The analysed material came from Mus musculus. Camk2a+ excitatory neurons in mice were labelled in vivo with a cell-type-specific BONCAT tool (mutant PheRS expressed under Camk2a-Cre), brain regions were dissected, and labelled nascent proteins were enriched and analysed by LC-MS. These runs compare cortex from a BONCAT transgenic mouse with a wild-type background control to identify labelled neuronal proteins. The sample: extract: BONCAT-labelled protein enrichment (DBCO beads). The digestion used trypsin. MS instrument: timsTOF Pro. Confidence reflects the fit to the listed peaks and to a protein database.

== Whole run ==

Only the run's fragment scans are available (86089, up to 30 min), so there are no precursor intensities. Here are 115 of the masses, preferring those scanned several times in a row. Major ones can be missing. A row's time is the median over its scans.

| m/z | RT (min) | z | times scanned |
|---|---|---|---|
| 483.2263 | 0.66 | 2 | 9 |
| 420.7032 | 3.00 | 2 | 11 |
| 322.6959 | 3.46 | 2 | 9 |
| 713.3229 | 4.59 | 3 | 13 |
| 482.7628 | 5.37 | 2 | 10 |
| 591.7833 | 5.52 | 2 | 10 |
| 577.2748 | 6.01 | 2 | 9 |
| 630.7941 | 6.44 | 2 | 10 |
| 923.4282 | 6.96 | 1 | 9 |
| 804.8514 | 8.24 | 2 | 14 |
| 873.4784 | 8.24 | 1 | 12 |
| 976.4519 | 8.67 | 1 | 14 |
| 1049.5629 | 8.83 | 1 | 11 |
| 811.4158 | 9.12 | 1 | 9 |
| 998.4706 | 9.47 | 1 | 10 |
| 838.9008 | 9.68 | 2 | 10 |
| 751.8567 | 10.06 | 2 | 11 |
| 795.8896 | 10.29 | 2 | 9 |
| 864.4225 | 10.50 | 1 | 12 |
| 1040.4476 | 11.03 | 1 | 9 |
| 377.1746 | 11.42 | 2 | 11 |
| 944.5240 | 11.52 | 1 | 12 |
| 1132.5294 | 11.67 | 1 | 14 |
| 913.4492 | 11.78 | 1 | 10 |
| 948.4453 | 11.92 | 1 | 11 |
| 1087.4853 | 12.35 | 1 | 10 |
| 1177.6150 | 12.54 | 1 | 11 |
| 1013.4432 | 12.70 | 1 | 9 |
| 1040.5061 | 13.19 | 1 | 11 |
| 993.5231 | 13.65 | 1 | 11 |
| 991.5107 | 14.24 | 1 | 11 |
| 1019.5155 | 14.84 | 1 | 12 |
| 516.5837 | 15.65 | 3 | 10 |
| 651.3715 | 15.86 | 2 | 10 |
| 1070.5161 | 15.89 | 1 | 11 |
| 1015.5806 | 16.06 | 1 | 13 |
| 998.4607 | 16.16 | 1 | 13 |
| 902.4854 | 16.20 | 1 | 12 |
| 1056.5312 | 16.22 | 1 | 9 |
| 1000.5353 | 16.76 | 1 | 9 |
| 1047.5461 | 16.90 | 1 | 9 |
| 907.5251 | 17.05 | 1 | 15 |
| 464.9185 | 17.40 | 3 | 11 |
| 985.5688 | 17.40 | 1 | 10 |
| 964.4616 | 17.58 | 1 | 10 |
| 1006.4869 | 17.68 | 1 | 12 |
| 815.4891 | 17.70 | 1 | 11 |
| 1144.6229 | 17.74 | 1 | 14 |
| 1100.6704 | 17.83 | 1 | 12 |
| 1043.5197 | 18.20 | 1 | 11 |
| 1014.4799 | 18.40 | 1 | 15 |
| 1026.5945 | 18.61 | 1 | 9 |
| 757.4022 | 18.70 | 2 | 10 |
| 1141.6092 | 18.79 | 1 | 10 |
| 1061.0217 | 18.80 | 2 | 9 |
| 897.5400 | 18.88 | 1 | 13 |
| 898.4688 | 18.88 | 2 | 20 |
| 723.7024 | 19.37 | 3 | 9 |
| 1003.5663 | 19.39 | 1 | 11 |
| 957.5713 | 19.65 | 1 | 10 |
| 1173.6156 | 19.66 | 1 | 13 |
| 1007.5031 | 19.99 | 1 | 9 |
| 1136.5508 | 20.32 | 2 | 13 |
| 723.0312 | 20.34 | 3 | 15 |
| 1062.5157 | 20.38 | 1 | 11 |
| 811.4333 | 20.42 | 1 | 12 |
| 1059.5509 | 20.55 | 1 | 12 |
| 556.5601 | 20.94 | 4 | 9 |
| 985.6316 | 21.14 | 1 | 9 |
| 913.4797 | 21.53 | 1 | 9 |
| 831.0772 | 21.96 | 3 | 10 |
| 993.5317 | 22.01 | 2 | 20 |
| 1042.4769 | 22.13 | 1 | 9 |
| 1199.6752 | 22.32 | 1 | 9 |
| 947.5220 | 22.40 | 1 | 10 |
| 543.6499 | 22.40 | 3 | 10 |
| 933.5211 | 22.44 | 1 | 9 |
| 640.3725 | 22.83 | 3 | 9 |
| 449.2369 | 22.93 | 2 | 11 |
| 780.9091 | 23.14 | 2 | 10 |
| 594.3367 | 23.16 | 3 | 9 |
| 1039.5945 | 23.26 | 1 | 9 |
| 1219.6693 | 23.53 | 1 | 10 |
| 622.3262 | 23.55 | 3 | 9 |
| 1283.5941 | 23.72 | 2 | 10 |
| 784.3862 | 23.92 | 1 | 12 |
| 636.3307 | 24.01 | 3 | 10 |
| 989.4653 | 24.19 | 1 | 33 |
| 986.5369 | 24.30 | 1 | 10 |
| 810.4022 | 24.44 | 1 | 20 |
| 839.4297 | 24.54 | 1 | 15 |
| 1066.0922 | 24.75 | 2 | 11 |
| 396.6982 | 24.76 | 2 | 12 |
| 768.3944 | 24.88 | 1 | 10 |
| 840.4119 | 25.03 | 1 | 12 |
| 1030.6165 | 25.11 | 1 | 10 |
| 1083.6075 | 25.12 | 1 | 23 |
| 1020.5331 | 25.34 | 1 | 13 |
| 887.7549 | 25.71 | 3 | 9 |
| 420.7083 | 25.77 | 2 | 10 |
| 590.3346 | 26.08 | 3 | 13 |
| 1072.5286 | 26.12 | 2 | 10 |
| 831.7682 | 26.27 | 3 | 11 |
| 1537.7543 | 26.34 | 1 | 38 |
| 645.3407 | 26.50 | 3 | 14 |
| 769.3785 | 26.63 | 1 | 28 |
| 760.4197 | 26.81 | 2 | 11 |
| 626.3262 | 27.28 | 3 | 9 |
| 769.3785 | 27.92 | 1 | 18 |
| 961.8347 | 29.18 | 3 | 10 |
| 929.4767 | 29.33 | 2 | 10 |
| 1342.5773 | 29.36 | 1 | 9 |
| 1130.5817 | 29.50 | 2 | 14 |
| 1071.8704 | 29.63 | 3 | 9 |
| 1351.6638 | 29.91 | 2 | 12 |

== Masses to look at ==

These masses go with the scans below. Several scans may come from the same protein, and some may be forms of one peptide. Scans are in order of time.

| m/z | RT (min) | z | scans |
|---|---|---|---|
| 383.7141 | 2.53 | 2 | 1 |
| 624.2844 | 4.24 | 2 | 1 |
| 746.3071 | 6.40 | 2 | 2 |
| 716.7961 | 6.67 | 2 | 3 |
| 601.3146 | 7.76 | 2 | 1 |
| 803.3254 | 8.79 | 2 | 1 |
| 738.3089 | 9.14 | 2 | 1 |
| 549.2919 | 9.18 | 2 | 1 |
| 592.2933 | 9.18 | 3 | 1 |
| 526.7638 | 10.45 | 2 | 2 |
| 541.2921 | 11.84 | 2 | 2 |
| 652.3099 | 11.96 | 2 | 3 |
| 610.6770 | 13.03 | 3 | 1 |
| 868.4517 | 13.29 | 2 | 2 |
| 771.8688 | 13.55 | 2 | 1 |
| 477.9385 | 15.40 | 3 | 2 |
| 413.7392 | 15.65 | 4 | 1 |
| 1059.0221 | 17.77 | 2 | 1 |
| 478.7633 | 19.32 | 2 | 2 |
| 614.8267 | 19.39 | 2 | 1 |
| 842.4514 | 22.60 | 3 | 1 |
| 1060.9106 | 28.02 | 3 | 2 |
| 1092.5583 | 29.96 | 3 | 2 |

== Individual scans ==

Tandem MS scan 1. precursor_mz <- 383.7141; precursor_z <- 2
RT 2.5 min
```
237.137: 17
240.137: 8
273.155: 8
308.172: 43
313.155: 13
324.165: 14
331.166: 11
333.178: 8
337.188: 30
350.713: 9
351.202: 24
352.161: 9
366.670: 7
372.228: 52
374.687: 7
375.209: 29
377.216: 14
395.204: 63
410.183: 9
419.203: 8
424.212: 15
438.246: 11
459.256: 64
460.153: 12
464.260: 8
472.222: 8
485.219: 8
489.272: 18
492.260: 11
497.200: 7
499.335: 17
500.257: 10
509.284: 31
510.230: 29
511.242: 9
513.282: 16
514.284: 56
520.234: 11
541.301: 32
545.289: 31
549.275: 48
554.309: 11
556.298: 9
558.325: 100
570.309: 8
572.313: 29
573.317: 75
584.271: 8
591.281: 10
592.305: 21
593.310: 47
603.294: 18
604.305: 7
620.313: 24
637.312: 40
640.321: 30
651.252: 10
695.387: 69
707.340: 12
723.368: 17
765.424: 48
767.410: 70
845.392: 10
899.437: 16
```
Best match: AHVSPQK (0.99)
Matched peaks:
ion	m/z
b3	308.172
int. HVS	324.165
y3	372.228
b4	395.204
y4	459.256
a5	464.260
b5	492.260
y5-NH3	541.301
y5	558.325
b6-NH3	603.294
b6	620.313
y6	695.387

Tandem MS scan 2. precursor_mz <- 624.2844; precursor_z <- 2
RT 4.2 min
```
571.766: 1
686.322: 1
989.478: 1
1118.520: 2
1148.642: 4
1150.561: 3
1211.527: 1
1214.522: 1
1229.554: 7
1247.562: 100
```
Best match: EEASQEDRQR (0.60); else other (0.40)
Matched peaks:
ion	m/z
y5-NH3	686.322
y8	989.478
y9	1118.520
precursor	1247.562

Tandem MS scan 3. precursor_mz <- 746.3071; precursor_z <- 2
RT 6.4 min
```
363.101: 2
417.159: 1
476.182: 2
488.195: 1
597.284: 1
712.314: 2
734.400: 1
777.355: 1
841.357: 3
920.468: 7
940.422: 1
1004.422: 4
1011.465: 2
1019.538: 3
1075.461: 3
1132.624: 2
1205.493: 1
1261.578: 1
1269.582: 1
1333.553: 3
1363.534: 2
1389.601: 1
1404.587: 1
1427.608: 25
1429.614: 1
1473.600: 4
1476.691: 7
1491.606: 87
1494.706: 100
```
Best match: SAEEAYEDM[Oxidation]M[Oxidation]RK (0.90)
Matched peaks:
ion	m/z
b4	417.159
b5	488.195
y4	597.284
y5	712.314
y6-CH4SO	777.355
y6	841.357
y7-CH4SO	940.422
y7	1004.422
y8-CH4SO	1011.465
y8	1075.461
y10	1333.553
y11	1404.587
precursor	1491.606

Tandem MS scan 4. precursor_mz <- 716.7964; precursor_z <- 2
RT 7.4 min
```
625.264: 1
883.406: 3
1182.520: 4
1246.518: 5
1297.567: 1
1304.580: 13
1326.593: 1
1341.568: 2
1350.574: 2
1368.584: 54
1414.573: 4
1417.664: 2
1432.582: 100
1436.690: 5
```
Best match: ADM[Oxidation]TDEEFM[Oxidation]RR (0.60); else other (0.40)
Matched peaks:
ion	m/z
y6	883.406
y9-CH4SO	1182.520
y9	1246.518
precursor	1432.582

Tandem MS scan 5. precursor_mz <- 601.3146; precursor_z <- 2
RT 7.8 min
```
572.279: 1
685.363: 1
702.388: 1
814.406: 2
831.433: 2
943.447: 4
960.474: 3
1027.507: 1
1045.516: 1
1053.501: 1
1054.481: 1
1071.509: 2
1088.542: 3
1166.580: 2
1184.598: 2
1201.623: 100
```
Best match: LQEELERER (0.99)
Matched peaks:
ion	m/z
y4-NH3	572.279
y5-NH3	685.363
y5	702.388
y6-NH3	814.406
y6	831.433
y7-NH3	943.447
y7	960.474
b8	1027.507
y8-NH3	1071.509
y8	1088.542
precursor	1201.623

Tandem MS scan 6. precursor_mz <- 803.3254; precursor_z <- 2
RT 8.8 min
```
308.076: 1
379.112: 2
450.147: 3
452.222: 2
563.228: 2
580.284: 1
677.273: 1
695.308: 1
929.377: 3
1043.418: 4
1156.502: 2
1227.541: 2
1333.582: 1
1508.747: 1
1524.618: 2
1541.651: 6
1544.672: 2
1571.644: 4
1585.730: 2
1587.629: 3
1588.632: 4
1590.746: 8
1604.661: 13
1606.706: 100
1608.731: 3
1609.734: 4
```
Best match: M[Oxidation]C[Carbamidomethyl]AALNSM[Oxidation]DQYGGR (0.90)
Matched peaks:
ion	m/z
b2	308.076
b3	379.112
b4	450.147
y4	452.222
b5	563.228
y5	580.284
b6	677.273
y6	695.308
y8	929.377
y9	1043.418
y10	1156.502
y11	1227.541

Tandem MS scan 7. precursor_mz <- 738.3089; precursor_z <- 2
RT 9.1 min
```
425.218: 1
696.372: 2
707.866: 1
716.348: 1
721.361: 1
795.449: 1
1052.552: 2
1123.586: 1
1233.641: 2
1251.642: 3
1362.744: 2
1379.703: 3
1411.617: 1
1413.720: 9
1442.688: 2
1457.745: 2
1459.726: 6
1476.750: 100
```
Best match: SAEEAYEDM[Oxidation]MRK (0.35); else SAEEAYEDMM[Oxidation]RK (0.25); else other (0.40)
Matched peaks, taking the likeliest candidate: -

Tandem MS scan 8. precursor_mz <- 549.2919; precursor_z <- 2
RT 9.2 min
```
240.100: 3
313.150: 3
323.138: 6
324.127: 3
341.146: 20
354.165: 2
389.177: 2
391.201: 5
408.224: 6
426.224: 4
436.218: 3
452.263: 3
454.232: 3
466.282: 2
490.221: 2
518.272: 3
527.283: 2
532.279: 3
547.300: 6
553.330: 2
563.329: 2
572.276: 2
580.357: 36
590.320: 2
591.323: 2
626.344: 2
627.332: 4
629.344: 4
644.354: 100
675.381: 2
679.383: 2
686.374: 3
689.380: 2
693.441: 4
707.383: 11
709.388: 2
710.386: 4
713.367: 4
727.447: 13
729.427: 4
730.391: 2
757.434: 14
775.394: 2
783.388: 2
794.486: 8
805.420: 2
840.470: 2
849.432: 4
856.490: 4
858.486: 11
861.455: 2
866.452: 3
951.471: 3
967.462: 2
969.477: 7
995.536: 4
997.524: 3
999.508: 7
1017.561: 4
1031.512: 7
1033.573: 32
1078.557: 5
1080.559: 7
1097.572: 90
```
Best match: [Gln->pyro-Glu]-QQTLPRPM[Oxidation]K (0.99)
Matched peaks:
ion	m/z
b2	240.100
a3	313.150
b3-H2O	323.138
b3	341.146
y3	391.201
b4-H2O	436.218
b4	454.232
y4	547.300
y5-CH4SO	580.357
y5-NH3	627.332
y5	644.354
y6-CH4SO	693.441
b6	707.383
y6	757.434
y7-CH4SO	794.486
y7-H2O	840.470
y7	858.486
b8	951.471
precursor	1097.572

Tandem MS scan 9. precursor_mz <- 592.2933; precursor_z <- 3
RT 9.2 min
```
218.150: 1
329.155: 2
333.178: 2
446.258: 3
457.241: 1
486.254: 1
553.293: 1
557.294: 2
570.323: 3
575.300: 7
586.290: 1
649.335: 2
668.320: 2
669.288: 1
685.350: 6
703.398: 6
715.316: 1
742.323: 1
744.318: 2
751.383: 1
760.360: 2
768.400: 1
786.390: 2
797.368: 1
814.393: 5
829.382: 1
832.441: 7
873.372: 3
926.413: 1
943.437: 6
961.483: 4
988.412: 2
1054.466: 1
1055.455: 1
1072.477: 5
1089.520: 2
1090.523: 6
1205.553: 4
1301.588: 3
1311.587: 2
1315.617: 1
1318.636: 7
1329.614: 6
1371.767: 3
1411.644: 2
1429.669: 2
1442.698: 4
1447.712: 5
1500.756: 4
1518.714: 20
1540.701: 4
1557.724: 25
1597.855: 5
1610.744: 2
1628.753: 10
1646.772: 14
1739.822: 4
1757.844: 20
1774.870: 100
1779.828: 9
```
Best match: KQAELDEEEKEIDAK (0.99)
Matched peaks:
ion	m/z
y2	218.150
y3	333.178
y4	446.258
b4	457.241
int. KEID	486.254
b5-NH3	553.293
y5-H2O	557.294
b5	570.323
y5	575.300
precursor-H2O+++	586.290
b6-NH3	668.320
b6	685.350
y6	703.398
b7-NH3	797.368
b7	814.393
y7	832.441
b8-NH3	926.413
b8	943.437
y8	961.483
b9-H2O	1054.466
b9-NH3	1055.455
b9	1072.477
y9	1090.523
y10	1205.553
y11	1318.636
b11	1329.614
y12-H2O	1429.669
b12	1442.698
y13	1518.714
b13-NH3	1540.701
b13	1557.724
b14-H2O	1610.744
b14	1628.753
y14	1646.772
precursor	1774.870

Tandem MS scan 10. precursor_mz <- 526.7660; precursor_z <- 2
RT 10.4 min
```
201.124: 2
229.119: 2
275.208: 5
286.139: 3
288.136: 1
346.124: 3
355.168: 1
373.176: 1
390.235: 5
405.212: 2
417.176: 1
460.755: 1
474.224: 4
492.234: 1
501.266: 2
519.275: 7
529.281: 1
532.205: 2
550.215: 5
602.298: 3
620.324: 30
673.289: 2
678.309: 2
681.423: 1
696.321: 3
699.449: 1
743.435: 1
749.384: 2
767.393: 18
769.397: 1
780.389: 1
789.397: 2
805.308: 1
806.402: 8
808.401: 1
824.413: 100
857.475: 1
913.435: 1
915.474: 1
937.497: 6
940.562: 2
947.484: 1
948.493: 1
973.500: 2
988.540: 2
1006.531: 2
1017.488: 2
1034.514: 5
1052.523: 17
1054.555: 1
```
Best match: DLGFTEDKK (0.99)
Matched peaks:
ion	m/z
a2	201.124
b2	229.119
y2	275.208
b3	286.139
int. TED	346.124
y3	390.235
y4-H2O	501.266
y4	519.275
y5	620.324
y6-H2O	749.384
y6	767.393
y7-H2O	806.402
y7	824.413
y8	937.497
precursor	1052.523

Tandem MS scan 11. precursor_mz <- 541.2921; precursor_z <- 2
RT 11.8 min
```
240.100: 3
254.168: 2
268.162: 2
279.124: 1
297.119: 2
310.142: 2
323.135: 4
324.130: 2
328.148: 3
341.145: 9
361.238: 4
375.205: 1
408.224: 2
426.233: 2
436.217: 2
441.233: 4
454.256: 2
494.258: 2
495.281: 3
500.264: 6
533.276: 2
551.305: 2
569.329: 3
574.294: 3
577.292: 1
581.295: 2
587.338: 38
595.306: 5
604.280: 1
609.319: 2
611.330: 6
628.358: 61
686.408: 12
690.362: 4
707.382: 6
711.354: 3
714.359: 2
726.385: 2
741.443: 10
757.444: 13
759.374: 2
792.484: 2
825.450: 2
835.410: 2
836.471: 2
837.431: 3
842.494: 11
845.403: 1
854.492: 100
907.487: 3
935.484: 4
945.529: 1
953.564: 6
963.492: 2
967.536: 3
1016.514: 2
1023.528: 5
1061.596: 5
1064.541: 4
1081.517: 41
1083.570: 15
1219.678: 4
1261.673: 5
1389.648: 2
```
Compared with scan 8, this peptide measures about 16.00 Da lighter. Shared peaks include that scan's b2, b3 and b6. Moved by the same mass: scan 8's b8 to 935.484, y3 to 375.205, y5 to 628.358, y6 to 741.443, y7 to 842.494.
Best match: [Gln->pyro-Glu]-QQTLPRPMK (0.99)
Matched peaks:
ion	m/z
b2	240.100
b3-H2O	323.135
b3	341.145
y3	375.205
b4-H2O	436.217
b5-H2O	533.276
y5-NH3	611.330
y5	628.358
b6-NH3	690.362
b6	707.382
y6	741.443
y7	842.494
b8	935.484
Another precursor seems to contribute: KVPAVPETLK, 2+, precursor 541.34. Ions: y5 587.338, y6 686.408, y7 757.444, y8 854.492, y9 953.564

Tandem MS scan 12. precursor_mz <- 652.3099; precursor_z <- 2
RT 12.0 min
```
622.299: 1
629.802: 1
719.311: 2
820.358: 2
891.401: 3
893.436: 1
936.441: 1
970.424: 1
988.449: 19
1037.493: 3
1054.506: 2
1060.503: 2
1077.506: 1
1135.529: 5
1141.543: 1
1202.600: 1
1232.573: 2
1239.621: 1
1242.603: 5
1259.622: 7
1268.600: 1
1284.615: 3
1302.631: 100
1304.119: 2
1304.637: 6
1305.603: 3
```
Best match: APFPATC[Carbamidomethyl]EAPSR (0.99)
Matched peaks:
ion	m/z
y6	719.311
y7	820.358
y8	891.401
y9-H2O	970.424
y9	988.449
y10	1135.529
y11	1232.573

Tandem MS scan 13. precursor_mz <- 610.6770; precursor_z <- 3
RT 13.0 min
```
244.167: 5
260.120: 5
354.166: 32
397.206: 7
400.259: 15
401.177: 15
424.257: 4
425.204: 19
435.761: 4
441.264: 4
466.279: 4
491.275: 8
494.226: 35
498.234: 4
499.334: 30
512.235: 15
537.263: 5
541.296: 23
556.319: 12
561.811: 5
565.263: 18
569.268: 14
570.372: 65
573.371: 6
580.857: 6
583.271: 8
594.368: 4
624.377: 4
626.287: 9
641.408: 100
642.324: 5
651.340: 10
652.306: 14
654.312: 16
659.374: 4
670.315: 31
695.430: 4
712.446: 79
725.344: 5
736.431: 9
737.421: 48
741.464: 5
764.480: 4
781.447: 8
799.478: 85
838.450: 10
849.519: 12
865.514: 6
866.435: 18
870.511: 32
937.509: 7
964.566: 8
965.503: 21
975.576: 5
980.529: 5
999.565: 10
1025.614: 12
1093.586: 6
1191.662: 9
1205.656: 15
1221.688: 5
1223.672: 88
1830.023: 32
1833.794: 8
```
Best match: [Formyl]-RTDPATPVVKPVPEAPK (0.50); else RT[Formyl]DPATPVVKPVPEAPK (0.20); else other (0.30)
Matched peaks, taking the likeliest candidate:
ion	m/z
y2	244.167
int. VPEA	397.206
b3	401.177
y8-H2O++	424.257
b8-NH3++	425.204
b4	498.234
y5	541.296
b5	569.268
y11++	580.857
a6	642.324
b6-H2O	652.306
b6	670.315
y7	737.421
y8	865.514
b8	866.435
a9	937.509
y9	964.566
b9	965.503
b10	1093.586

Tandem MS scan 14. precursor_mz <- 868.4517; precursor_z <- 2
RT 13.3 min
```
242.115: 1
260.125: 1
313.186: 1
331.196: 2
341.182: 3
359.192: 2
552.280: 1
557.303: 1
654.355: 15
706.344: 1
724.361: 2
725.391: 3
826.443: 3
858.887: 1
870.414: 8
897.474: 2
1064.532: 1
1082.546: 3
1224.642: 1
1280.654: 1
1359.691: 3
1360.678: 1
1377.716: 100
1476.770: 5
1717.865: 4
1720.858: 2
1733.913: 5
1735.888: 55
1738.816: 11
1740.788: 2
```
Best match: ATSVPGPTQATAPPEVGR (0.90)
Matched peaks:
ion	m/z
b3-H2O	242.115
b3	260.125
a4	331.196
b4-H2O	341.182
b4	359.192
int. PGPTQA	552.280
y5	557.303
y6	654.355
y7	725.391
y8	826.443
y9	897.474
b12-H2O	1064.532
b12	1082.546
y13	1280.654
y14-H2O	1359.691
y14-NH3	1360.678
y14	1377.716
y15	1476.770
precursor	1735.888

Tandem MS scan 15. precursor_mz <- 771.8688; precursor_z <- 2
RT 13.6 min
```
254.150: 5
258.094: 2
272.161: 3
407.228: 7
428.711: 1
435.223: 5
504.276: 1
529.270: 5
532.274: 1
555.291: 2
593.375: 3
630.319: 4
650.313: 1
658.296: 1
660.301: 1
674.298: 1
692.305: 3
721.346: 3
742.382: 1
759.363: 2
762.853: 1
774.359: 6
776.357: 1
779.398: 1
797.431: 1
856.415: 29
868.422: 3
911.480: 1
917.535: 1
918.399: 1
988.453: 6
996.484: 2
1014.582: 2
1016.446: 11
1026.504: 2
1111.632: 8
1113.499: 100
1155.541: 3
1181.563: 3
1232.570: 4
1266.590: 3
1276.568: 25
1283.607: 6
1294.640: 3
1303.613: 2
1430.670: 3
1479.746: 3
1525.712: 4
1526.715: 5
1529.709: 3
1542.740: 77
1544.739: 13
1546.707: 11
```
Best match: [Gln->pyro-Glu]-QKAPFPATC[Carbamidomethyl]EAPSR (0.90)
Matched peaks:
ion	m/z
b5	555.291
int. PFPATC[Carbamidomethyl]	674.298
y9	988.453
b10	1113.499
y11	1232.570
y12	1303.613
precursor	1542.740
Another precursor seems to contribute: LFQEDNGM[Oxidation]PVHLK, 2+, precursor 772.37. Ions: y5 593.375, y7 797.431, y8 911.480, y9 1026.504, y10 1155.541, y11 1283.607, y12 1430.670

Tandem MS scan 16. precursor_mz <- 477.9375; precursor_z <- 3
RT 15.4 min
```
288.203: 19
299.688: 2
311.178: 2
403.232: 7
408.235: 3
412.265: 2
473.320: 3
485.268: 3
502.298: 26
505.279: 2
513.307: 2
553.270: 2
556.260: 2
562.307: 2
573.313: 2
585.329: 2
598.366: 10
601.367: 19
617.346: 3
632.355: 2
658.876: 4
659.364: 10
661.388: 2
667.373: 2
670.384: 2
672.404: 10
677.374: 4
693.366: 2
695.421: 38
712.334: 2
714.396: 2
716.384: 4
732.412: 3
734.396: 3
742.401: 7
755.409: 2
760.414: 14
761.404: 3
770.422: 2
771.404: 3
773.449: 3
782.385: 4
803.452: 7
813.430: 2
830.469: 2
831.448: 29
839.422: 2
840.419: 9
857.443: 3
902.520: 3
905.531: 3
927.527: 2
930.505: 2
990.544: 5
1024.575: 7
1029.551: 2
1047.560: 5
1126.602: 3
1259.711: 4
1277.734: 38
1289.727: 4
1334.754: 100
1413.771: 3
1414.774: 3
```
Best match: PGPRPPGTAVVDLR (0.99)
Matched peaks:
ion	m/z
y2	288.203
y3	403.232
b4	408.235
y4-NH3	485.268
y4	502.298
y5	601.367
y13-H2O++	658.876
b7	659.364
y6	672.404
a8	732.412
b8-H2O	742.401
b8	760.414
y7	773.449
a9	803.452
b9-H2O	813.430
y8	830.469
b9	831.448
y9	927.527
y10	1024.575
b12-H2O	1126.602
y12-H2O	1259.711
y12	1277.734
y13	1334.754

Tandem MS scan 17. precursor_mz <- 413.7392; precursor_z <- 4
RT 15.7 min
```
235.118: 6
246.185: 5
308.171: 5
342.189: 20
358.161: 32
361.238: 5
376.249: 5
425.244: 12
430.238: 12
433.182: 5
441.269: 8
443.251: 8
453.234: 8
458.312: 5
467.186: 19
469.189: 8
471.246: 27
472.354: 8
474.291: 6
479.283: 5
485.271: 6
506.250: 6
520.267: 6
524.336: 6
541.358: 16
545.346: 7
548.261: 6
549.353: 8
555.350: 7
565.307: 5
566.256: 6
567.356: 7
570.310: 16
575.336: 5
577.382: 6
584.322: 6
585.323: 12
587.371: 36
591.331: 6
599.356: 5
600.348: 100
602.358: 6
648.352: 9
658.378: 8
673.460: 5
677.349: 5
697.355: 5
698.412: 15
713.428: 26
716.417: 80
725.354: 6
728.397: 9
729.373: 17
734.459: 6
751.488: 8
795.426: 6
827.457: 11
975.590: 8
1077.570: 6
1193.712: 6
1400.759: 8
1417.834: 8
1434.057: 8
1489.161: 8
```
Best match: HPTDLLSHPLPLRR (0.90)
Matched peaks:
ion	m/z
b2	235.118
a3	308.171
y6++	376.249
b4-H2O	433.182
y8-H2O++	479.283
y4-NH3	524.336
y4	541.358
b6	677.349
y6-NH3	734.459
y6	751.488
y8	975.590
y12	1417.834

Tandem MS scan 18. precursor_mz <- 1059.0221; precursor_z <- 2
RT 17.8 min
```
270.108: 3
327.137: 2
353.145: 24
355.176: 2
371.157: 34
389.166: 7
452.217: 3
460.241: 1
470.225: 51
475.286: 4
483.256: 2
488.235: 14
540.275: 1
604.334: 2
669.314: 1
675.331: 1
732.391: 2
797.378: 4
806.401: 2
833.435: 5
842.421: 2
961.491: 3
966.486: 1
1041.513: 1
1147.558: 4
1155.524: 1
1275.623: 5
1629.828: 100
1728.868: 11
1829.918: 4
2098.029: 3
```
Best match: [Formyl]-SATTVPSGLGAGEQTQEGLTGK (0.35); else other (0.65)
Matched peaks:
ion	m/z
b3-H2O	270.108
b4-H2O	371.157
b4	389.166
a5	460.241
b5-H2O	470.225
y5	475.286
int. PSGLGA	483.256
b5	488.235
y6	604.334
y7	732.391
y17-H2O++	806.401
y8	833.435
b9	842.421
y9	961.491
y11	1147.558
y13	1275.623
y17	1629.828
y18	1728.868
y19	1829.918

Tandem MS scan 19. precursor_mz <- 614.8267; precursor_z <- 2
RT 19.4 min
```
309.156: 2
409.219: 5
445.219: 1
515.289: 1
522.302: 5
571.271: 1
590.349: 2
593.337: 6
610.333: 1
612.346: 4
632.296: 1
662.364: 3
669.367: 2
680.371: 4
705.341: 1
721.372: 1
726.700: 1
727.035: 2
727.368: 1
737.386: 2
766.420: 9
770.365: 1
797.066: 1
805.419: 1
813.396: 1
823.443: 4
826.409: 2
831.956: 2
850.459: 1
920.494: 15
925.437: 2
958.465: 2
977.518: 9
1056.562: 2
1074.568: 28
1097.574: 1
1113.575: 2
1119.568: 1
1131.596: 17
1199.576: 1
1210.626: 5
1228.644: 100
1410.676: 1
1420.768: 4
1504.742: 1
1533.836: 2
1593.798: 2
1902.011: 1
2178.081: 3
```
Best match: PGPGPGPGPGSVPR (0.99)
Matched peaks:
ion	m/z
b4	309.156
b6-H2O	445.219
y5	515.289
y6	612.346
y7	669.367
y8	766.420
y9	823.443
y10	920.494
y11	977.518
y12-H2O	1056.562
y12	1074.568
y13-H2O	1113.575
y13	1131.596
precursor	1228.644

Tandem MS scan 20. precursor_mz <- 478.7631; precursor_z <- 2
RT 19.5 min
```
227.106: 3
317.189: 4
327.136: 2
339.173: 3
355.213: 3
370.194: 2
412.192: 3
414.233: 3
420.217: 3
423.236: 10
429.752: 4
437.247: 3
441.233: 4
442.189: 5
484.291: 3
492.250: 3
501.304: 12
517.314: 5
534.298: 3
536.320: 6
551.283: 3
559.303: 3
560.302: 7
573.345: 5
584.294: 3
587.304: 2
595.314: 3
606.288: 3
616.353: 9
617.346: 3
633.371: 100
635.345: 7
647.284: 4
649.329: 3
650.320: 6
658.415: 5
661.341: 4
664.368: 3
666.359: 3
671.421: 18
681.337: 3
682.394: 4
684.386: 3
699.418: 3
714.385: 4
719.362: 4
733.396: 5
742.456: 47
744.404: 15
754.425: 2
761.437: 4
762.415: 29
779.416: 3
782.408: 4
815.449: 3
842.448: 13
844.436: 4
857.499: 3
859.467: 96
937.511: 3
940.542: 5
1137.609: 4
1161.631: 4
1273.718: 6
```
Best match: PPEPLTFR (0.99)
Matched peaks:
ion	m/z
y5++	317.189
y3	423.236
int. EPLT	441.233
b5	534.298
y4	536.320
y5-NH3	616.353
y5	633.371
b6	635.345
y6-H2O	744.404
y6	762.415
b7	782.408
y7-NH3	842.448
y7	859.467

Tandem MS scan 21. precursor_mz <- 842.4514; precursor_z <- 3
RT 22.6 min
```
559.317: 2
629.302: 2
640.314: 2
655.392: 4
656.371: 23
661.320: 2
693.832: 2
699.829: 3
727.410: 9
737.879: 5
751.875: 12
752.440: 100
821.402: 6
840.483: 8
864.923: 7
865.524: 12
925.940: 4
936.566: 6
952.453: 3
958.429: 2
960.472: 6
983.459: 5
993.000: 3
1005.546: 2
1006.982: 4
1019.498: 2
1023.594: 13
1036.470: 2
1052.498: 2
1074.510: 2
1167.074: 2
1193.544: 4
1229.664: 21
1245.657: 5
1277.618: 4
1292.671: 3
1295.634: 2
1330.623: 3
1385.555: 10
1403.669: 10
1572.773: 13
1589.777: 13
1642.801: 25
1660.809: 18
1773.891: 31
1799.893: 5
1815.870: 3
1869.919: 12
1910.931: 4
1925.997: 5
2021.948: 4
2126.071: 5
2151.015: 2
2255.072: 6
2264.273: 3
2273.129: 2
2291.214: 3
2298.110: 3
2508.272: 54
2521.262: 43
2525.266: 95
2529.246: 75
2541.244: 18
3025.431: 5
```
Best match: FSLYQHQGGLGSQVSALPPNGLVR (0.90)
Matched peaks:
ion	m/z
b12-H2O++	629.302
y6	655.392
b13-NH3++	693.832
b14++	751.875
y7	752.440
y8	865.524
y9	936.566
y10	1023.594
b13	1403.669
b15	1589.777
b16-H2O	1642.801
b16	1660.809
b17	1773.891
y22	2291.214

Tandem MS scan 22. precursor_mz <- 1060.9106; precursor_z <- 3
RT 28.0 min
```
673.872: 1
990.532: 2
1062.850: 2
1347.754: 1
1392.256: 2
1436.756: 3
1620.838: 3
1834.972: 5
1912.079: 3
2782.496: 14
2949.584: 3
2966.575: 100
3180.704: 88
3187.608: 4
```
Best match: TLPSPPPEEAHLPLAGQVPSQLYAASLLQR (0.60); else other (0.40)
Matched peaks:
ion	m/z
y12++	673.872
b18	1834.972
y18	1912.079
y26	2782.496
y28	2966.575
precursor	3180.704

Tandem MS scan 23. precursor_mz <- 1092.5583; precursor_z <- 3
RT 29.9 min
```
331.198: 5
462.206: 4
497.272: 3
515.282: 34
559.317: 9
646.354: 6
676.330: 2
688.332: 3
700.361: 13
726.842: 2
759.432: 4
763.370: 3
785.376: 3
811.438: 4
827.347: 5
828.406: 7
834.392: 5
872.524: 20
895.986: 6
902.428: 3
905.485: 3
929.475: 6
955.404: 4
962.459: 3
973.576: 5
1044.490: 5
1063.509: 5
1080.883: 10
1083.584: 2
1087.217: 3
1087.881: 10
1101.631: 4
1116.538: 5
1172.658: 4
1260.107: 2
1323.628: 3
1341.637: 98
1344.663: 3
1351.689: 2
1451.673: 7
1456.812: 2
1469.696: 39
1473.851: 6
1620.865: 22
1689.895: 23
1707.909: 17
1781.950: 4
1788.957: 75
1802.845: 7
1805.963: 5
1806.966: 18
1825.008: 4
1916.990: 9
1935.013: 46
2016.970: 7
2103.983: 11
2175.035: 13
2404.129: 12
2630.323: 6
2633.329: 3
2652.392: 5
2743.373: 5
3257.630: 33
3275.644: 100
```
Best match: LFGLGASLLTQASTLM[Oxidation]SVQPEADTQGQPSPSK (0.99)
Matched peaks:
ion	m/z
y3	331.198
y5-H2O	497.272
y5	515.282
b6	559.317
b7	646.354
y7	700.361
y14-NH3++	726.842
b8	759.432
y8	828.406
b9	872.524
y9	929.475
b10	973.576
y10	1044.490
b11	1101.631
b12	1172.658
y13-H2O	1323.628
y13	1341.637
y14-H2O	1451.673
b15-NH3	1456.812
y14	1469.696
b15	1473.851
b16	1620.865
b17-H2O	1689.895
b17	1707.909
b18-H2O	1788.957
y17	1802.845
b18	1806.966
b19-H2O	1916.990
b19	1935.013
y19	2016.970
y20	2103.983
y21	2175.035
y23	2404.129
y25	2630.323
b26	2633.329
b27-H2O	2743.373
precursor	3275.644

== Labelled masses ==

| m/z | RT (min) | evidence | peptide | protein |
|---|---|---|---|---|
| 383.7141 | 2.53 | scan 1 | AHVSPQK | Bsn |
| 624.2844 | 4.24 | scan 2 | EEASQEDRQR (uncertain) | Bsn, if the peptide is right |
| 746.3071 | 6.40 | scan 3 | SAEEAYEDM[Oxidation]M[Oxidation]RK | Bsn |
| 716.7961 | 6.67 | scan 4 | ADM[Oxidation]TDEEFM[Oxidation]RR (uncertain) | Bsn, if the peptide is right |
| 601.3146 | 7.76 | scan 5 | LQEELERER | Bsn |
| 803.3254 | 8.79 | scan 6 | M[Oxidation]C[Carbamidomethyl]AALNSM[Oxidation]DQYGGR | Bsn |
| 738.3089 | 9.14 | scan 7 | SAEEAYEDM[Oxidation]MRK (only a guess) | Bsn, if the peptide is right |
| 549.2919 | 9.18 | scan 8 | [Gln->pyro-Glu]-QQTLPRPM[Oxidation]K | Bsn |
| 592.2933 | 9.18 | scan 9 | KQAELDEEEKEIDAK | Bsn (or a close relative) |
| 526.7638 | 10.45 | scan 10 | DLGFTEDKK | Bsn |
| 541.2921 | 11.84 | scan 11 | [Gln->pyro-Glu]-QQTLPRPMK | Bsn |
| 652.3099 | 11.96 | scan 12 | APFPATC[Carbamidomethyl]EAPSR | Bsn |
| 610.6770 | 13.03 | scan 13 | [Formyl]-RTDPATPVVKPVPEAPK (uncertain) | Bsn, if the peptide is right |
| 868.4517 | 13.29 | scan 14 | ATSVPGPTQATAPPEVGR | Bsn |
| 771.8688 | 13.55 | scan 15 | [Gln->pyro-Glu]-QKAPFPATC[Carbamidomethyl]EAPSR | Bsn |
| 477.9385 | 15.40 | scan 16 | PGPRPPGTAVVDLR | Bsn |
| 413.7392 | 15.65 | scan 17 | HPTDLLSHPLPLRR | Bsn |
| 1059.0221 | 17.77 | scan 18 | [Formyl]-SATTVPSGLGAGEQTQEGLTGK (only a guess) | Bsn, if the peptide is right |
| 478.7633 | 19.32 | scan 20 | PPEPLTFR | Bsn |
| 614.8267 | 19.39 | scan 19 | PGPGPGPGPGSVPR | Bsn |
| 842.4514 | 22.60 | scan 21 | FSLYQHQGGLGSQVSALPPNGLVR | Bsn |
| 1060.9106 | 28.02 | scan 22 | TLPSPPPEEAHLPLAGQVPSQLYAASLLQR (uncertain) | Bsn, if the peptide is right |
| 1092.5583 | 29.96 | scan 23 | LFGLGASLLTQASTLM[Oxidation]SVQPEADTQGQPSPSK | Bsn |

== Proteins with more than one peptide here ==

- Scans 1, 3, 5, 6, 8, 9, 10, 11, 12, 14, 15, 16, 17, 19, 20, 21 and 23: 16 peptides of Protein bassoon (Bsn, O88737). These scans cover residues 62-75, 282-299, 348-379, 1193-1204, 1288-1296, 1659-1672, 1954-1961, 2052-2065, 2106-2119, 2398-2406, 2481-2494, 2829-2835, 2845-2853, 2877-2900 and 2970-2984 of its 3942 residues. 1 of the peptides could also come from a close relative. Scans 2, 4, 7, 13, 18 and 22 may belong here too.